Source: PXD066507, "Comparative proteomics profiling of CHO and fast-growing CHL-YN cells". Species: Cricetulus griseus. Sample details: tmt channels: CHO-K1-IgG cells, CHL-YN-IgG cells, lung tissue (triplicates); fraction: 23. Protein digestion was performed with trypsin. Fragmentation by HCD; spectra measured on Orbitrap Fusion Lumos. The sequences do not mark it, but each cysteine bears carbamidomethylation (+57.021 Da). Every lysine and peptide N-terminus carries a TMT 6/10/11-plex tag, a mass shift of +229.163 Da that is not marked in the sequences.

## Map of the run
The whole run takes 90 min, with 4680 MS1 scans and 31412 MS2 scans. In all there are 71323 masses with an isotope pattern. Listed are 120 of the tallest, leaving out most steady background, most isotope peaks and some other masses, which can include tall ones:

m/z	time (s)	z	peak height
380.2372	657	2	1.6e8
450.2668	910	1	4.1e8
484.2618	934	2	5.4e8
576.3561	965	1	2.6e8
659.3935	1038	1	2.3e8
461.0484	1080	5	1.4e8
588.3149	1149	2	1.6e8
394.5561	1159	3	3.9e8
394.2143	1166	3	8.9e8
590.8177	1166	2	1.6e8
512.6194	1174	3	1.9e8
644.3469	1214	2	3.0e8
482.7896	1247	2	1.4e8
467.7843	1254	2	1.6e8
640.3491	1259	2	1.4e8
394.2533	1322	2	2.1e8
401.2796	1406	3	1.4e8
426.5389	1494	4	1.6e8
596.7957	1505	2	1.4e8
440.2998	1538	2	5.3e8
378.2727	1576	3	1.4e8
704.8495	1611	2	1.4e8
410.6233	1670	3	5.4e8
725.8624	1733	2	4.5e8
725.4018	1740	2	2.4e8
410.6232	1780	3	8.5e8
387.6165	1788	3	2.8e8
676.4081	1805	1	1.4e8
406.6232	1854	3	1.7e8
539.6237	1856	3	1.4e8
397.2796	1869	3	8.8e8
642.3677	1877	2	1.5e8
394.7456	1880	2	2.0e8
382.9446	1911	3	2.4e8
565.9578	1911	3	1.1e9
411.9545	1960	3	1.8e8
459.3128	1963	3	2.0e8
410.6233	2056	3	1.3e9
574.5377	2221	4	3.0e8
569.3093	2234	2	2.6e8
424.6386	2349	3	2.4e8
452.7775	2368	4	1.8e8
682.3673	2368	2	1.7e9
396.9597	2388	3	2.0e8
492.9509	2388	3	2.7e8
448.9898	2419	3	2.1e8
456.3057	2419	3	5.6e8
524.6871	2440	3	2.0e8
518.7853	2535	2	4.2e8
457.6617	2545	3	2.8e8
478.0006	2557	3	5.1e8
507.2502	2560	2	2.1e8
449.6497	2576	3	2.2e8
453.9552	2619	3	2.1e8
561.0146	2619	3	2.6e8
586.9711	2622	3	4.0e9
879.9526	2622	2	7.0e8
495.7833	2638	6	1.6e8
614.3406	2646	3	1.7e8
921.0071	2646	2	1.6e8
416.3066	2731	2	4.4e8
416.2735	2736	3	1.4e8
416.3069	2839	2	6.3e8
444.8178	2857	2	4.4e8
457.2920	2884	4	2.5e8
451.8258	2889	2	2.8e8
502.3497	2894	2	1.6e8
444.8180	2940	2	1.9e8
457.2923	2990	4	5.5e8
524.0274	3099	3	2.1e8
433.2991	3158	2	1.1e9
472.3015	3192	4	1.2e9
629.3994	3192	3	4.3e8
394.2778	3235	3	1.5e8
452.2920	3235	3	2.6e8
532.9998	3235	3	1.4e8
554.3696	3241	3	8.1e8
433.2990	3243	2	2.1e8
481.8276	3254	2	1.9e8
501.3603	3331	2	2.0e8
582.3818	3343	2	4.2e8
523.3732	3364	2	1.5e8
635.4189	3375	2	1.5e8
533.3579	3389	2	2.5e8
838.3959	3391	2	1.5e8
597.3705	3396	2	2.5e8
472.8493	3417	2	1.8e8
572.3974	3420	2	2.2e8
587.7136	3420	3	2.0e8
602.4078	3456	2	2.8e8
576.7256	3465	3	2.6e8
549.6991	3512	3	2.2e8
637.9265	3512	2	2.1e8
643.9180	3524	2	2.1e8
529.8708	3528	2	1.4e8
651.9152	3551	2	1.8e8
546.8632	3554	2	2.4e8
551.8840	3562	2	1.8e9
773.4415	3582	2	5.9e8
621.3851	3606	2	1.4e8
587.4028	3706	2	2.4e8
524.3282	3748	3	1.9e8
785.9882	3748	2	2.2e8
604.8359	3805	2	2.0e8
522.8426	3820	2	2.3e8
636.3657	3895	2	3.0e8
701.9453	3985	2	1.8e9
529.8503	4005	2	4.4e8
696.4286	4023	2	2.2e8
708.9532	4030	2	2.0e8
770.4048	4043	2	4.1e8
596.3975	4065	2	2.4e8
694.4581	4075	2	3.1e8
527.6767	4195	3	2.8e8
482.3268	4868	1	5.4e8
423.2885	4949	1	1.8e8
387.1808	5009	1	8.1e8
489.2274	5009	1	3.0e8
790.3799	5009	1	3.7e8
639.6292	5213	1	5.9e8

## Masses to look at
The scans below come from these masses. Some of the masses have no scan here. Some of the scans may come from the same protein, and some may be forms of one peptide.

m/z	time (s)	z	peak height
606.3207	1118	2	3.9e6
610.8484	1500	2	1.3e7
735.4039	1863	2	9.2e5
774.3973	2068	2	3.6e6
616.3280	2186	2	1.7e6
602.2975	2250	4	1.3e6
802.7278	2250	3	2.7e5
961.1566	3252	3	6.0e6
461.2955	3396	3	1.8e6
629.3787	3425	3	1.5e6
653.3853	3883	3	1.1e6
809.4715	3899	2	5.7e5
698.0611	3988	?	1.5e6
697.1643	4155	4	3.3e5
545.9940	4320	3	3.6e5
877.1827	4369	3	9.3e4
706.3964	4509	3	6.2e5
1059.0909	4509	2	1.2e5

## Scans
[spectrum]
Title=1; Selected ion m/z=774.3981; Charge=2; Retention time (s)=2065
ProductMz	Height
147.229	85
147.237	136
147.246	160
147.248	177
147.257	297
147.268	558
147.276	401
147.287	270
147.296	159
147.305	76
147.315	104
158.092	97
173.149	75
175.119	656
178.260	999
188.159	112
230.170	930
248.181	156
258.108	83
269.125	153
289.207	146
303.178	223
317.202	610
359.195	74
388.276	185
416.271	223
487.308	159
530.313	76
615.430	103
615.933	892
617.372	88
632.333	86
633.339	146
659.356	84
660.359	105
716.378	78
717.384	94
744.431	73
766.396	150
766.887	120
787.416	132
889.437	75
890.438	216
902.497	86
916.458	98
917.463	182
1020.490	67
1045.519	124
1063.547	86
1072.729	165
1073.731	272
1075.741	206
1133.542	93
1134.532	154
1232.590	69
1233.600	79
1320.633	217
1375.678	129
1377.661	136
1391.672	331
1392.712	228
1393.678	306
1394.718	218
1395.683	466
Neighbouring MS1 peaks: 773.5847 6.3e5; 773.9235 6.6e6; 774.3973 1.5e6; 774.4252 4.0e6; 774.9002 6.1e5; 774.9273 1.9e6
Top candidate: SVNEGAEQSLER - 99%
Source protein: Leucine-rich repeat flightless-interacting protein 1 isoform X16 (Lrrfip1, A0A9J7K4B1)
Labelled peaks:
y1 +R	175.119
y5	632.333
y8 +GAE	889.437
b1 +S	317.202
b2 +V	416.271
b3 +N	530.313
b4 +E	659.356
b5 +G	716.378
b6 +A	787.416
b7 +E	916.458
y1-NH3	158.092
a1	289.207
a2	388.276
tag ion	230.170

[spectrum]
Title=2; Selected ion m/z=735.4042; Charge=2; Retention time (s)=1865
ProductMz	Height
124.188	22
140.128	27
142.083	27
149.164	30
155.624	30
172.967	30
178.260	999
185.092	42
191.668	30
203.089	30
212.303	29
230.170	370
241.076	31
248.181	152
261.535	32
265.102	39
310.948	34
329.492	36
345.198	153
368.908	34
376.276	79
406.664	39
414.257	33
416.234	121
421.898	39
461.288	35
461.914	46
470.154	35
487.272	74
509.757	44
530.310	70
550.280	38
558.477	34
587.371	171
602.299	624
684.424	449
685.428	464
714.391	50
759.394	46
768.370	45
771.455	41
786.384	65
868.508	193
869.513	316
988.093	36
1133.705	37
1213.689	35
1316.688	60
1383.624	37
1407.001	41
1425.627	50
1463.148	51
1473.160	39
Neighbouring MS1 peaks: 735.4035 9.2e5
Top candidate: DAADPSPPNK - 99%
Source protein: WW domain-containing adapter protein with coiled-coil (Wac, A0A9J7FJS2)
Labelled peaks:
y1 +K	376.276
y3 +PN	587.371
y4 +P	684.424
y5 +S	771.455
y6 +P	868.508
b1 +D	345.198
b2 +A	416.234
b3 +A	487.272
b4 +D	602.299
b6 +PS	786.384
b6-H2O	768.370
tag ion	230.170

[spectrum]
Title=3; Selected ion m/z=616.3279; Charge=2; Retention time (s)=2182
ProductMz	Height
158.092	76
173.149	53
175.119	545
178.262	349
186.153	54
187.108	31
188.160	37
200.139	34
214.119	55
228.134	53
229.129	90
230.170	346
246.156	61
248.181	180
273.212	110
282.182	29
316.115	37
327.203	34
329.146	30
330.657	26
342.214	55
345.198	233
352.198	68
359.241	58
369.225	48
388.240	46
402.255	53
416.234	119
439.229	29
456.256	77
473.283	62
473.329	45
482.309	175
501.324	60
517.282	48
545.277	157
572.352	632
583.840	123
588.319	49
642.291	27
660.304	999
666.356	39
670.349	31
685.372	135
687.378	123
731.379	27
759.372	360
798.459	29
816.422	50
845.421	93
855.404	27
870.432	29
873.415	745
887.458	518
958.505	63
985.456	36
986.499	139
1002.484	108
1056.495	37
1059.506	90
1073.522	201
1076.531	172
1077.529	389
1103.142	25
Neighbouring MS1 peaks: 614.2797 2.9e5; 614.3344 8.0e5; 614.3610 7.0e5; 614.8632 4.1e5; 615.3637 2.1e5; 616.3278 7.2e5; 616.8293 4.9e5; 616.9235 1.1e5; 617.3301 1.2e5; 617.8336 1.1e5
Top candidate: DAEDVNLAR - 99%
Source protein: tRNA (uracil-5-)-methyltransferase homolog A (Trmt2a, G3HEQ2)
Labelled peaks:
y1 +R	175.119
y2 +A	246.156
y3 +L	359.241
y4 +N	473.283
y5 +V	572.352
y6 +D	687.378
y7 +E	816.422
y8 +A	887.458
b1 +D	345.198
b2 +A	416.234
b3 +E	545.277
b4 +D	660.304
b5 +V	759.372
b6 +N	873.415
b7 +L	986.499
y1-NH3	158.092
y2-NH3	229.129
y3-NH3	342.214
y4-NH3	456.256
y6-NH3	670.349
y8-NH3	870.432
b4-H2O	642.291
b6-H2O	855.404
a2	388.240
a3	517.282
a5	731.379
a6	845.421
a7	958.505
internal NL-CO	200.139
internal VN	214.119
internal NL	228.134
internal AED	316.115
internal VNL	327.203
internal DVN	329.146
tag ion	230.170

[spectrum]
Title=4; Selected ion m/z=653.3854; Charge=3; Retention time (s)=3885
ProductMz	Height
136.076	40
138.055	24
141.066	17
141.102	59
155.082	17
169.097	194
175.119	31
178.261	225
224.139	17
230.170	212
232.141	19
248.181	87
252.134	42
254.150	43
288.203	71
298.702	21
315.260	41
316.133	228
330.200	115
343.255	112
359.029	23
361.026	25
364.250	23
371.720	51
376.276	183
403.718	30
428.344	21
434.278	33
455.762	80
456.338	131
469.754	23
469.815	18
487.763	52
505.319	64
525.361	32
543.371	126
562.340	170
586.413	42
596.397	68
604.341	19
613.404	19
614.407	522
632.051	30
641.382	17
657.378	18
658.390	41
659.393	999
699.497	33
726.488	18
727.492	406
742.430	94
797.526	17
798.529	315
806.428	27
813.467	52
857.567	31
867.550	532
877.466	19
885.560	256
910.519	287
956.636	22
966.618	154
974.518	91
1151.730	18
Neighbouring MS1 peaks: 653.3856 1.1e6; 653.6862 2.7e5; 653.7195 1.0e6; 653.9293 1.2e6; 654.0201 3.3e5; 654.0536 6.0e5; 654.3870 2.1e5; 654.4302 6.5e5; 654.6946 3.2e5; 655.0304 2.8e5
Top candidate: LISALASVPAM(+15.99)PGEK - 99%
Source protein: N-acyl-aliphatic-L-amino acid amidohydrolase (LOC100765707, A0A9J7FXR7)
Labelled peaks:
y1 +K	376.276
y2 +E	505.319
y3 +G	562.340
y4 +P	659.393
y4++	330.200
y5 +M(+15.99)	806.428
y5++	403.718
y6 +A	877.466
y7 +P	974.518
y7++	487.763
b1 +L	343.255
b2 +I	456.338
b3 +S	543.371
b4 +A	614.407
b5 +L	727.492
b6 +A	798.529
b7 +S	885.560
y4-H2O	641.382
y5-CH4SO	742.430
y5-CH4SO++	371.720
y6-CH4SO	813.467
y7-CH4SO	910.519
y7-CH4SO++	455.762
b3-H2O	525.361
b4-H2O	596.397
b7-H2O	867.550
b8-H2O	966.618
a1	315.260
a2	428.344
a4	586.413
a5	699.497
a7	857.567
prec-CH4SO+++	632.051
internal PA-CO	141.102
internal PG	155.082
internal PA	169.097
internal PAM(+15.99)	316.133
tag ion	230.170

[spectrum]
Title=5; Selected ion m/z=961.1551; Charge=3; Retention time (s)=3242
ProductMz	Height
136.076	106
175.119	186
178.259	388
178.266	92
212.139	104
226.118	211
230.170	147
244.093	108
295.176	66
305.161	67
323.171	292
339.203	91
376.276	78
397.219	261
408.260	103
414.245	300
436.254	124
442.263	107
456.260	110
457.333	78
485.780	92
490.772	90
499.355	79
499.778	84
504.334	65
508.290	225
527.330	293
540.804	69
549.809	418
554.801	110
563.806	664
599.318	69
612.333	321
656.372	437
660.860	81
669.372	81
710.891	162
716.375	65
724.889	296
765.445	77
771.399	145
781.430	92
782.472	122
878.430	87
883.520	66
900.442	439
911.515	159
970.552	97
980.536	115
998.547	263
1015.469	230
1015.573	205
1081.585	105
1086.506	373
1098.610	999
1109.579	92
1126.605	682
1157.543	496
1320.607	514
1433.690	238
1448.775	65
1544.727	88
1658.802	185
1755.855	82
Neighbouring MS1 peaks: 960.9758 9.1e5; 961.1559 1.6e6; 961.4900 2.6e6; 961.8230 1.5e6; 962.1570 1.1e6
Top candidate: IRGPEESQPPQLYAADEDELPAAR - 99%
Source protein: Exosome complex component MTR3 (Exosc6, A0A8C2LEA3)
Labelled peaks:
y1 +R	175.119
y4 +PAA	414.245
y5 +L	527.330
y6 +E	656.372
y7 +D	771.399
y8 +E	900.442
y9 +D	1015.469
y10 +A	1086.506
y11 +A	1157.543
y12 +Y	1320.607
y13 +L	1433.690
y15 +PQ	1658.802
y16 +P	1755.855
y16++	878.430
b2 +IR	499.355
b5 +GPE	782.472
b6 +E	911.515
b6++	456.260
b7 +S	998.547
b7++	499.778
b8 +Q	1126.605
b8++	563.806
b9++ +P	612.333
b10++ +P	660.860
b11 +Q	1448.775
b11++	724.889
b12++ +L	781.430
y4-NH3	397.219
y14-NH3	1544.727
b5-NH3	765.445
b7-H2O	980.536
b7-H2O++	490.772
b8-NH3	1109.579
b8-H2O++	554.801
b11-NH3++	716.375
a6	883.520
a7	970.552
a8	1098.610
internal QP	226.118
internal QPP	323.171
internal PQL	339.203
internal PPQL	436.254
internal PPQLY	599.318
imm(Y)	136.076
tag ion	230.170

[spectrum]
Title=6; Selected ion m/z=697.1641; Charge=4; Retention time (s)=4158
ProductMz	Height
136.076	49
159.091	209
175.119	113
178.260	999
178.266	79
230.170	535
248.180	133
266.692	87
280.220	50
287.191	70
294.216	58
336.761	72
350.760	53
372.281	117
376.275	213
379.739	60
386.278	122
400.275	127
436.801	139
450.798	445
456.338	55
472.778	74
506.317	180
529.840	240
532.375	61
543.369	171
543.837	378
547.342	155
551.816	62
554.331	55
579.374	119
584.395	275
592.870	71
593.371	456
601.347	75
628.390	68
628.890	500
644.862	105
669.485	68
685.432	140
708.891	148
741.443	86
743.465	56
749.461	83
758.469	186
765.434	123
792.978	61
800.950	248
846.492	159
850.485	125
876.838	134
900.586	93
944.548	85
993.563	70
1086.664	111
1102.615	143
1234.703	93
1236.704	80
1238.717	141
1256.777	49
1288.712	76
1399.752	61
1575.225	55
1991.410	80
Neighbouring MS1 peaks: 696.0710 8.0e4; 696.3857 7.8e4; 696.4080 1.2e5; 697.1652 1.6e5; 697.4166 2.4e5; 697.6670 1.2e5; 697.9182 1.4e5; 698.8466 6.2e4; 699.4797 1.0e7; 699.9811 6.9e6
Top candidate: KLAEWVAIQSVSAWPEKR - 99%
Source protein: Cytosolic non-specific dipeptidase (Cndp2, G3I692)
Labelled peaks:
y1 +R	175.119
y2 +K	532.375
y2++	266.692
y4 +PE	758.469
y4++	379.739
y5 +W	944.548
y5++	472.778
y7 +SA	1102.615
y7++	551.816
y8++ +V	601.347
y9 +S	1288.712
y9++	644.862
y10++ +Q	708.891
y11++ +I	765.434
y12++ +A	800.950
y13++ +V	850.485
b1++ +K	294.216
b2++ +L	350.760
b3++ +A	386.278
b4 +E	900.586
b4++	450.798
b5 +W	1086.664
b5++	543.837
b6++ +V	593.371
b7 +A	1256.777
b7++	628.890
b8++ +I	685.432
b9++ +Q	749.461
b10++ +S	792.978
y4-NH3	741.443
y10-NH3	1399.752
imm(W)	159.091
tag ion	230.170

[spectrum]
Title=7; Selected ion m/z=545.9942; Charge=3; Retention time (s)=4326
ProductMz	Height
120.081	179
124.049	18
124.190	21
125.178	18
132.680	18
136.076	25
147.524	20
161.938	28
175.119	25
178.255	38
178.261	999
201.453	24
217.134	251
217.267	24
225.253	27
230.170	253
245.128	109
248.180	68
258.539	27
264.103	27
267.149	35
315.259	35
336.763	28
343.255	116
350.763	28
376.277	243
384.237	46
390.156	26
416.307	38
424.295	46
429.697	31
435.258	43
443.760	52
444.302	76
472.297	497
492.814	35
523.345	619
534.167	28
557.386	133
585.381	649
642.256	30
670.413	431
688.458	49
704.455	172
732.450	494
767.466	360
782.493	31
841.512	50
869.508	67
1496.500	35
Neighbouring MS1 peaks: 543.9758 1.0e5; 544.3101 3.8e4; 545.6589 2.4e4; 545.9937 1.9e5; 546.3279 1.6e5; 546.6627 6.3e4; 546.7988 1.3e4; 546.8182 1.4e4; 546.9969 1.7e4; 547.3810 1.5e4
Top candidate: LEIFHPFFK - 99%
Source protein: Rho GTPase-activating protein 35 (Arhgap35, A0A8C2QH24)
Labelled peaks:
y1 +K	376.277
y2 +F	523.345
y3 +F	670.413
y4 +P	767.466
y4++	384.237
b1 +L	343.255
b2 +E	472.297
b3 +I	585.381
b4 +F	732.450
b5 +H	869.508
b5++	435.258
a1	315.259
a2	444.302
a3	557.386
a4	704.455
a5	841.512
internal PF-CO	217.134
internal PF	245.128
imm(F)	120.081
tag ion	230.170

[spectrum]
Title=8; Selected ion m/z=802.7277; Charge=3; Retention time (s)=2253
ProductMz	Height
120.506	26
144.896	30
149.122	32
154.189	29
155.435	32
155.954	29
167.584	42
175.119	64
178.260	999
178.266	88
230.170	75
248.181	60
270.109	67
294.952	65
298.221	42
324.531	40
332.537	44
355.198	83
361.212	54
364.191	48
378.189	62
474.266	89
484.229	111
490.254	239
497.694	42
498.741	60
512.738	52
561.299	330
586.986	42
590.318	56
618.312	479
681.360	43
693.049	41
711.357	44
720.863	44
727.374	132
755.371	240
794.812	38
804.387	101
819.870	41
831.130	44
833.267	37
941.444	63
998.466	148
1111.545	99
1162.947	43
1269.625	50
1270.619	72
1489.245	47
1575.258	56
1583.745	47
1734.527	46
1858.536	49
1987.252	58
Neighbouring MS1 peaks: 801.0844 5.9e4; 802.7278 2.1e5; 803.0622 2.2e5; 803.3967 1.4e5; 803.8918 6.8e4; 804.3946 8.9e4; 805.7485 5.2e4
Top candidate: MEQHPN(+0.98)GIGTLGHQDSPTTR - 90%
Source protein: tRNA (uracil-5-)-methyltransferase homolog A (Trmt2a, G3HEQ2)
Labelled peaks:
y1 +R	175.119
y4 +PTT	474.266
y5 +S	561.299
y7 +QD	804.387
y8 +H	941.444
y9 +G	998.466
y10 +L	1111.545
y12 +GT	1269.625
b1 +M	361.212
b2 +E	490.254
b3 +Q	618.312
b4 +H	755.371
b4++	378.189
b6++ +PN(+0.98)	484.229
b7++ +G	512.738
y14-H2O++	711.357
a3	590.318
a4	727.374
internal PN(+0.98)G	270.109
tag ion	230.170
y12 isotope	1270.619

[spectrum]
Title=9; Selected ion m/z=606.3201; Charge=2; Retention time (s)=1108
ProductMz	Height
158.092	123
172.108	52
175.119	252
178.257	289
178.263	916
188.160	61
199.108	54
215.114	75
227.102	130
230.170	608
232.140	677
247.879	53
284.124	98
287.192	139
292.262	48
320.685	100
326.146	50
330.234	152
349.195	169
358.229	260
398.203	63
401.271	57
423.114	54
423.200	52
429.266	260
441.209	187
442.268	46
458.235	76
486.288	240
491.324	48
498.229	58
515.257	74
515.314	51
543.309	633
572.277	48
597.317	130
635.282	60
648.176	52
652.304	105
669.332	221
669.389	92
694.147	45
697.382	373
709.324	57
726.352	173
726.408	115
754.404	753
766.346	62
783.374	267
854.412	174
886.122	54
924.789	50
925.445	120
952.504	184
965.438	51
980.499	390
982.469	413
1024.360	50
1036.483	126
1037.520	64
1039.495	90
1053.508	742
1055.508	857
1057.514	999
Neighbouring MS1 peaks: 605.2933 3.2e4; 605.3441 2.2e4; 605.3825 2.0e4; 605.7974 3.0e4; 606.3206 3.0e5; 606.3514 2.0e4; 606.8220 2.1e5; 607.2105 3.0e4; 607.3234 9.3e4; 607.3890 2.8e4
Top candidate: GAAGGPGGPEGR - 99%
Source protein: Solute carrier family 12 member 9 (Slc12a9, A0A8C2QDJ9)
Labelled peaks:
y1 +R	175.119
y2 +G	232.140
y4 +PE	458.235
y5 +G	515.257
y6 +G	572.277
y7 +P	669.332
y8 +G	726.352
y9 +G	783.374
y10 +A	854.412
y11 +A	925.445
b1 +G	287.192
b2 +A	358.229
b3 +A	429.266
b4 +G	486.288
b5 +G	543.309
b7 +PG	697.382
b8 +G	754.404
b10 +PE	980.499
b11 +G	1037.520
y1-NH3	158.092
y2-NH3	215.114
y4-NH3	441.209
y5-NH3	498.229
y7-NH3	652.304
y8-NH3	709.324
y9-NH3	766.346
a2	330.234
a3	401.271
a5	515.314
a7	669.389
a8	726.408
a10	952.504
prec-H2O++	597.317
internal PE-CO	199.108
internal PE	227.102
internal GPE	284.124
tag ion	230.170

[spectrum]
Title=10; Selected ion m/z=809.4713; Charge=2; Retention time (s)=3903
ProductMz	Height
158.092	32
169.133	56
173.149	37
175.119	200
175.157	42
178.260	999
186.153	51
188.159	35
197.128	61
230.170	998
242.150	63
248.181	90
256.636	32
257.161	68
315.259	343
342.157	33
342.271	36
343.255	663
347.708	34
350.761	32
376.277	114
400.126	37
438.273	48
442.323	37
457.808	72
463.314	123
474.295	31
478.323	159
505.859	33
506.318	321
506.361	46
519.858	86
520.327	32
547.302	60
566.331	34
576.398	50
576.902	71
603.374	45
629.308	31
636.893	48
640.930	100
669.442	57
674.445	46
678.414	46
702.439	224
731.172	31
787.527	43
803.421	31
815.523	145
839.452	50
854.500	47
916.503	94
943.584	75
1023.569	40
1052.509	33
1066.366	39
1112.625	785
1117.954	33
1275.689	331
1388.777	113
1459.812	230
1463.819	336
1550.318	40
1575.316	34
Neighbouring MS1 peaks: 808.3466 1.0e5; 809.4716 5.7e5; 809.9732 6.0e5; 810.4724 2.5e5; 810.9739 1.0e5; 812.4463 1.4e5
Top candidate: LYPVLQQCLVR - 99%
Source protein: Exosome complex component MTR3 (Exosc6, A0A8C2LEA3)
Labelled peaks:
y1 +R	175.119
y4 +CLV	547.302
y6 +QQ	803.421
y7 +L	916.503
y9 +PV	1112.625
y10 +Y	1275.689
b1 +L	343.255
b2 +Y	506.318
b3 +P	603.374
b4 +V	702.439
b5 +L	815.523
b6 +Q	943.584
y1-NH3	158.092
y2-NH3	257.161
a1	315.259
a2	478.323
a4	674.445
a5	787.527
internal PV-CO	169.133
internal PV	197.128
internal LQ	242.150
internal PVLQ	438.273
internal PVLQQ	566.331
tag ion	230.170

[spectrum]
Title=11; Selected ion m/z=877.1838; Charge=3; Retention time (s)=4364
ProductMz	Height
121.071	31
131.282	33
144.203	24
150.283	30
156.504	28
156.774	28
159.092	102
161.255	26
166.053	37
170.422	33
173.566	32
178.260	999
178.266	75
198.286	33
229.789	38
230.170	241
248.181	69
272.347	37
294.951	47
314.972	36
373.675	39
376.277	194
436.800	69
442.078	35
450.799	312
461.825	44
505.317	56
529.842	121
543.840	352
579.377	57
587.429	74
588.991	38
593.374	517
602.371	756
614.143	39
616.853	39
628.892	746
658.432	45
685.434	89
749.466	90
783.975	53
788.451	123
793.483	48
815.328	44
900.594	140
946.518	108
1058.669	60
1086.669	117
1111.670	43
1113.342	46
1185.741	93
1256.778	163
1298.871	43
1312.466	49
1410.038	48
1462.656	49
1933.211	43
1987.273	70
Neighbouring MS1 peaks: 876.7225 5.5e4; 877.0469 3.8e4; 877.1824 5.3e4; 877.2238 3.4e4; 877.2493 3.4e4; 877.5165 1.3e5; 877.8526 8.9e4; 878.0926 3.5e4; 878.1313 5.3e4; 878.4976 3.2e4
Compared with scan 6, this peptide measures about 156.10 Da lighter. Shared peaks include that scan's b4++, b5, b5++, b6++, b7, b7++, b8++ and b9++. Shifted by that mass: scan 6's y2 to 376.277 (y1 here), y4 to 602.371 (y3 here), y5 to 788.451 (y4 here), y7 to 946.518 (y6 here).
Top candidate: KLAEWVAIQSVSAWPEK - 99%
Source protein: Cytosolic non-specific dipeptidase (Cndp2, G3I692)
Labelled peaks:
y1 +K	376.277
y2 +E	505.317
y3 +P	602.371
y4 +W	788.451
y6 +SA	946.518
b1 +K	587.429
b4 +LAE	900.594
b4++	450.799
b5 +W	1086.669
b5++	543.840
b6 +V	1185.741
b6++	593.374
b7 +A	1256.778
b7++	628.892
b8++ +I	685.434
b9++ +Q	749.466
b10-H2O++	783.975
imm(W)	159.092
tag ion	230.170

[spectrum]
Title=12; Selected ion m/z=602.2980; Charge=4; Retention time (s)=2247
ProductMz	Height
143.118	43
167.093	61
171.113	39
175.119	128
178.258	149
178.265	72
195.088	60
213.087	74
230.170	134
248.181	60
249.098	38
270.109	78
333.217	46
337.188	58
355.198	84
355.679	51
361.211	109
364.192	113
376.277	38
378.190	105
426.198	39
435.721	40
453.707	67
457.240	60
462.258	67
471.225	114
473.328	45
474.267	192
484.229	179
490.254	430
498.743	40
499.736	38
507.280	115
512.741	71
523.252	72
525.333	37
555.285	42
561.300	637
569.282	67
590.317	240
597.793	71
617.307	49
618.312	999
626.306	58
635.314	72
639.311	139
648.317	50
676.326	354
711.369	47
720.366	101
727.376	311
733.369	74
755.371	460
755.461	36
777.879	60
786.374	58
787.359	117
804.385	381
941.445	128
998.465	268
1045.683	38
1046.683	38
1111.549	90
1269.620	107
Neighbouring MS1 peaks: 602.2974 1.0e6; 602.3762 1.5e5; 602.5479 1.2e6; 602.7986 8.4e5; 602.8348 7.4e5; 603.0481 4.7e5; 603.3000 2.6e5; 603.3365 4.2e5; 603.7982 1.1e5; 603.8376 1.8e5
The same neutral mass as scan 8, in a different charge state and at about the same time. Shared peaks include scan 8's y1, y4, y5, y7, y8, y9, y10 and y12.
Top candidate: MEQHPN(+0.98)GIGTLGHQDSPTTR - 99%
Source protein: tRNA (uracil-5-)-methyltransferase homolog A (Trmt2a, G3HEQ2)
Labelled peaks:
y1 +R	175.119
y4 +PTT	474.267
y5 +S	561.300
y6 +D	676.326
y7 +Q	804.385
y8 +H	941.445
y8++	471.225
y9 +G	998.465
y9++	499.736
y10 +L	1111.549
y12 +GT	1269.620
y12++	635.314
y14++ +GI	720.366
y15++ +N(+0.98)	777.879
b1 +M	361.211
b2 +E	490.254
b3 +Q	618.312
b4 +H	755.371
b4++	378.190
b6++ +PN(+0.98)	484.229
b7++ +G	512.741
b8++ +I	569.282
b9++ +G	597.793
b10++ +T	648.317
b12++ +LG	733.369
y4-NH3	457.240
y7-H2O	786.374
y7-NH3	787.359
y12-H2O++	626.306
b10-H2O++	639.311
a1	333.217
a2	462.258
a3	590.317
a4	727.376
internal GI-CO	143.118
internal GH-CO	167.093
internal GI	171.113
internal GH	195.088
internal PN(+0.98)	213.087
internal PN(+0.98)G	270.109
tag ion	230.170

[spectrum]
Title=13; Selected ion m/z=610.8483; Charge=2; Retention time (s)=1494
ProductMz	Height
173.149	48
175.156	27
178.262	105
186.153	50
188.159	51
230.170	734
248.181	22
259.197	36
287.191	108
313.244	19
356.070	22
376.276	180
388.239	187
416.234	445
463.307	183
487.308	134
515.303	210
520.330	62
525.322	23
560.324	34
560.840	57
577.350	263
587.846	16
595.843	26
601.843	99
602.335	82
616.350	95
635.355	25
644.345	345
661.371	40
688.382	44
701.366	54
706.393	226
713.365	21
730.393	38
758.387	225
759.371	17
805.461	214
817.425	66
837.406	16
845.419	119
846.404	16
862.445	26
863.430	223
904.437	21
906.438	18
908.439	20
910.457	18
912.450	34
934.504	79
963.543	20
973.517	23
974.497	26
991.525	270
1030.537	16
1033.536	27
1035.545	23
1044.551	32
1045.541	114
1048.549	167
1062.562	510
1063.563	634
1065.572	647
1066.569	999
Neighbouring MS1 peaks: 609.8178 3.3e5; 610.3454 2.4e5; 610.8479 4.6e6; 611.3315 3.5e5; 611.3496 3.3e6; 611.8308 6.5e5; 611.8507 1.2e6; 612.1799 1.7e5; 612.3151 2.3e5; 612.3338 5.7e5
Top candidate: GEVENSK - 99%
Source protein: Leucine-rich repeat flightless-interacting protein 1 isoform X16 (Lrrfip1, A0A9J7K4B1)
Labelled peaks:
y1 +K	376.276
y2 +S	463.307
y3 +N	577.350
y4 +E	706.393
y5 +V	805.461
y6 +E	934.504
b1 +G	287.191
b2 +E	416.234
b3 +V	515.303
b4 +E	644.345
b5 +N	758.387
b6 +S	845.419
y3-NH3	560.324
y4-H2O	688.382
a1	259.197
a2	388.239
a3	487.308
a4	616.350
a5	730.393
a6	817.425
prec-H2O++	601.843
prec-NH3++	602.335
tag ion	230.170

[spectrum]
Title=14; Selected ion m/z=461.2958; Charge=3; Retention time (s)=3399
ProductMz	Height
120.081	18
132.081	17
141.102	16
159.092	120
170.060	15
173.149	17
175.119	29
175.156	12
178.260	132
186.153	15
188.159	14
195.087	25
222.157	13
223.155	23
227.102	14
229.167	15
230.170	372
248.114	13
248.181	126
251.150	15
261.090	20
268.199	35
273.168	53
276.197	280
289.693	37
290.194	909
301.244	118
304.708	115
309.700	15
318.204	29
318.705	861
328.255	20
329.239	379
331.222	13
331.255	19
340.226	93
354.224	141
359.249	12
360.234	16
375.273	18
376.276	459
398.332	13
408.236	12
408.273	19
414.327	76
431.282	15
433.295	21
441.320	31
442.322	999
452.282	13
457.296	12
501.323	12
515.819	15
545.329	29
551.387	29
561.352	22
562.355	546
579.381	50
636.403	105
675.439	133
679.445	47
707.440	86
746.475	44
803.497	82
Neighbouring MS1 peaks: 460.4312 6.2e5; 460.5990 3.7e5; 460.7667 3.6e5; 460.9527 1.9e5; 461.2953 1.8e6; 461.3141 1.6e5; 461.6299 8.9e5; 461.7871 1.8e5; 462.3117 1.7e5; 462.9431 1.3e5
Top candidate: VLHGALWK - 99%
Source protein: tRNA (uracil-5-)-methyltransferase homolog A (Trmt2a, G3HEQ2)
Labelled peaks:
y1 +K	376.276
y2 +W	562.355
y3 +L	675.439
y4 +A	746.475
y5 +G	803.497
b1 +V	329.239
b2 +L	442.322
b3 +H	579.381
b3++	290.194
b4 +G	636.403
b4++	318.705
b5 +A	707.440
b5++	354.224
y1-NH3	359.249
y2-NH3	545.329
y2-NH3++	273.168
b4-H2O++	309.700
a1	301.244
a2	414.327
a3	551.387
a5	679.445
internal HG	195.087
internal LH-CO	223.155
internal LH	251.150
imm(W)	159.092
tag ion	230.170

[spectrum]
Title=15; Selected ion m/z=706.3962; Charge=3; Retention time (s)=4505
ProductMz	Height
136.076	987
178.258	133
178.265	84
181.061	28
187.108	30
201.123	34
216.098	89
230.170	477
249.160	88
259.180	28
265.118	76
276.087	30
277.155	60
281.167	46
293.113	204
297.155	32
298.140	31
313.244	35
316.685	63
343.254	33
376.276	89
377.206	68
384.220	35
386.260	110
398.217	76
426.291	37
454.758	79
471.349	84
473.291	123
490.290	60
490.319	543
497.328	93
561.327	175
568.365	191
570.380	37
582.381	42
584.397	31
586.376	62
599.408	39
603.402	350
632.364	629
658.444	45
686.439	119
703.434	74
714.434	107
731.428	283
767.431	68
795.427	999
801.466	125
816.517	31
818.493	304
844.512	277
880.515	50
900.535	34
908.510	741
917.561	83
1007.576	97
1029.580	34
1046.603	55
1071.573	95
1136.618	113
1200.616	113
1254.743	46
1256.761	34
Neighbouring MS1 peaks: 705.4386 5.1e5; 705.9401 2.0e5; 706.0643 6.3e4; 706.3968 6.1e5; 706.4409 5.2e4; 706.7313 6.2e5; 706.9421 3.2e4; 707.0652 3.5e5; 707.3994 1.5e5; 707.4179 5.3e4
Top candidate: M(+15.99)LAAYLYEVSQLKN - 99%
Source protein: Cytosolic non-specific dipeptidase (Cndp2, G3I692)
Labelled peaks:
y2 +KN	490.319
y3 +L	603.402
y5 +SQ	818.493
y6 +V	917.561
y7 +E	1046.603
b1 +M(+15.99)	377.206
b2 +L	490.290
b3 +A	561.327
b4 +A	632.364
b5 +Y	795.427
b6 +L	908.510
b7 +Y	1071.573
b8 +E	1200.616
y2-NH3	473.291
y3-NH3	586.376
y4-NH3	714.434
y5-NH3	801.466
y6-NH3	900.535
y7-NH3	1029.580
b2-CH4SO	426.291
b3-CH4SO	497.328
b4-CH4SO	568.365
b5-CH4SO	731.428
b6-CH4SO	844.512
b7-CH4SO	1007.576
b8-CH4SO	1136.618
a5	767.431
a6	880.515
internal VS	187.108
internal SQ	216.098
internal YL-CO	249.160
internal YE-CO	265.118
internal YL	277.155
internal YE	293.113
internal LK	471.349
internal QLK	599.408
internal SQLK	686.439
imm(Y)	136.076
tag ion	230.170

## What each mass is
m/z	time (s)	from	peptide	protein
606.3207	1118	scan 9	GAAGGPGGPEGR	Slc12a9
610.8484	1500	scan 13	GEVENSK	Lrrfip1
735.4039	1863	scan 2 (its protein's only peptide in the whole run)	DAADPSPPNK	Wac (rests on one peptide)
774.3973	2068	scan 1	SVNEGAEQSLER	Lrrfip1
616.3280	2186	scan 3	DAEDVNLAR	Trmt2a
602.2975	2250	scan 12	MEQHPN(+0.98)GIGTLGHQDSPTTR	Trmt2a
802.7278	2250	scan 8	MEQHPN(+0.98)GIGTLGHQDSPTTR	Trmt2a
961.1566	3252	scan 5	IRGPEESQPPQLYAADEDELPAAR	Exosc6
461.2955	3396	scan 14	VLHGALWK	Trmt2a
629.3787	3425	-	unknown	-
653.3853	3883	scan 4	LISALASVPAM(+15.99)PGEK	N-acyl-aliphatic-L-amino acid amidohydrolase (A0A9J7FXR7)
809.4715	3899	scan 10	LYPVLQQCLVR	Exosc6
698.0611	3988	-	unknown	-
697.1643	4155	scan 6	KLAEWVAIQSVSAWPEKR	Cndp2
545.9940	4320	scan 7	LEIFHPFFK	Arhgap35
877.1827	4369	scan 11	KLAEWVAIQSVSAWPEK	Cndp2
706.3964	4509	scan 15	M(+15.99)LAAYLYEVSQLKN	Cndp2
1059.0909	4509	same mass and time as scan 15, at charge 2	M(+15.99)LAAYLYEVSQLKN	Cndp2

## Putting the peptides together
- Scans 1 and 13: 2 peptides of Leucine-rich repeat flightless-interacting protein 1 isoform X16 (Lrrfip1, A0A9J7K4B1). These scans cover residues 521-532 and 830-836 of its 844 residues.
- Scans 3, 8, 12 and 14: 3 peptides of tRNA (uracil-5-)-methyltransferase homolog A (Trmt2a, G3HEQ2). These scans cover residues 15-23, 129-136 and 590-609 of its 625 residues.
- Scans 5 and 10: 2 peptides of Exosome complex component MTR3 (Exosc6, A0A8C2LEA3). These scans cover residues 8-31 and 251-261 of its 272 residues.
- Scans 6, 11 and 15: 3 peptides of Cytosolic non-specific dipeptidase (Cndp2, G3I692). These scans cover residues 21-38 and 462-475 of its 475 residues.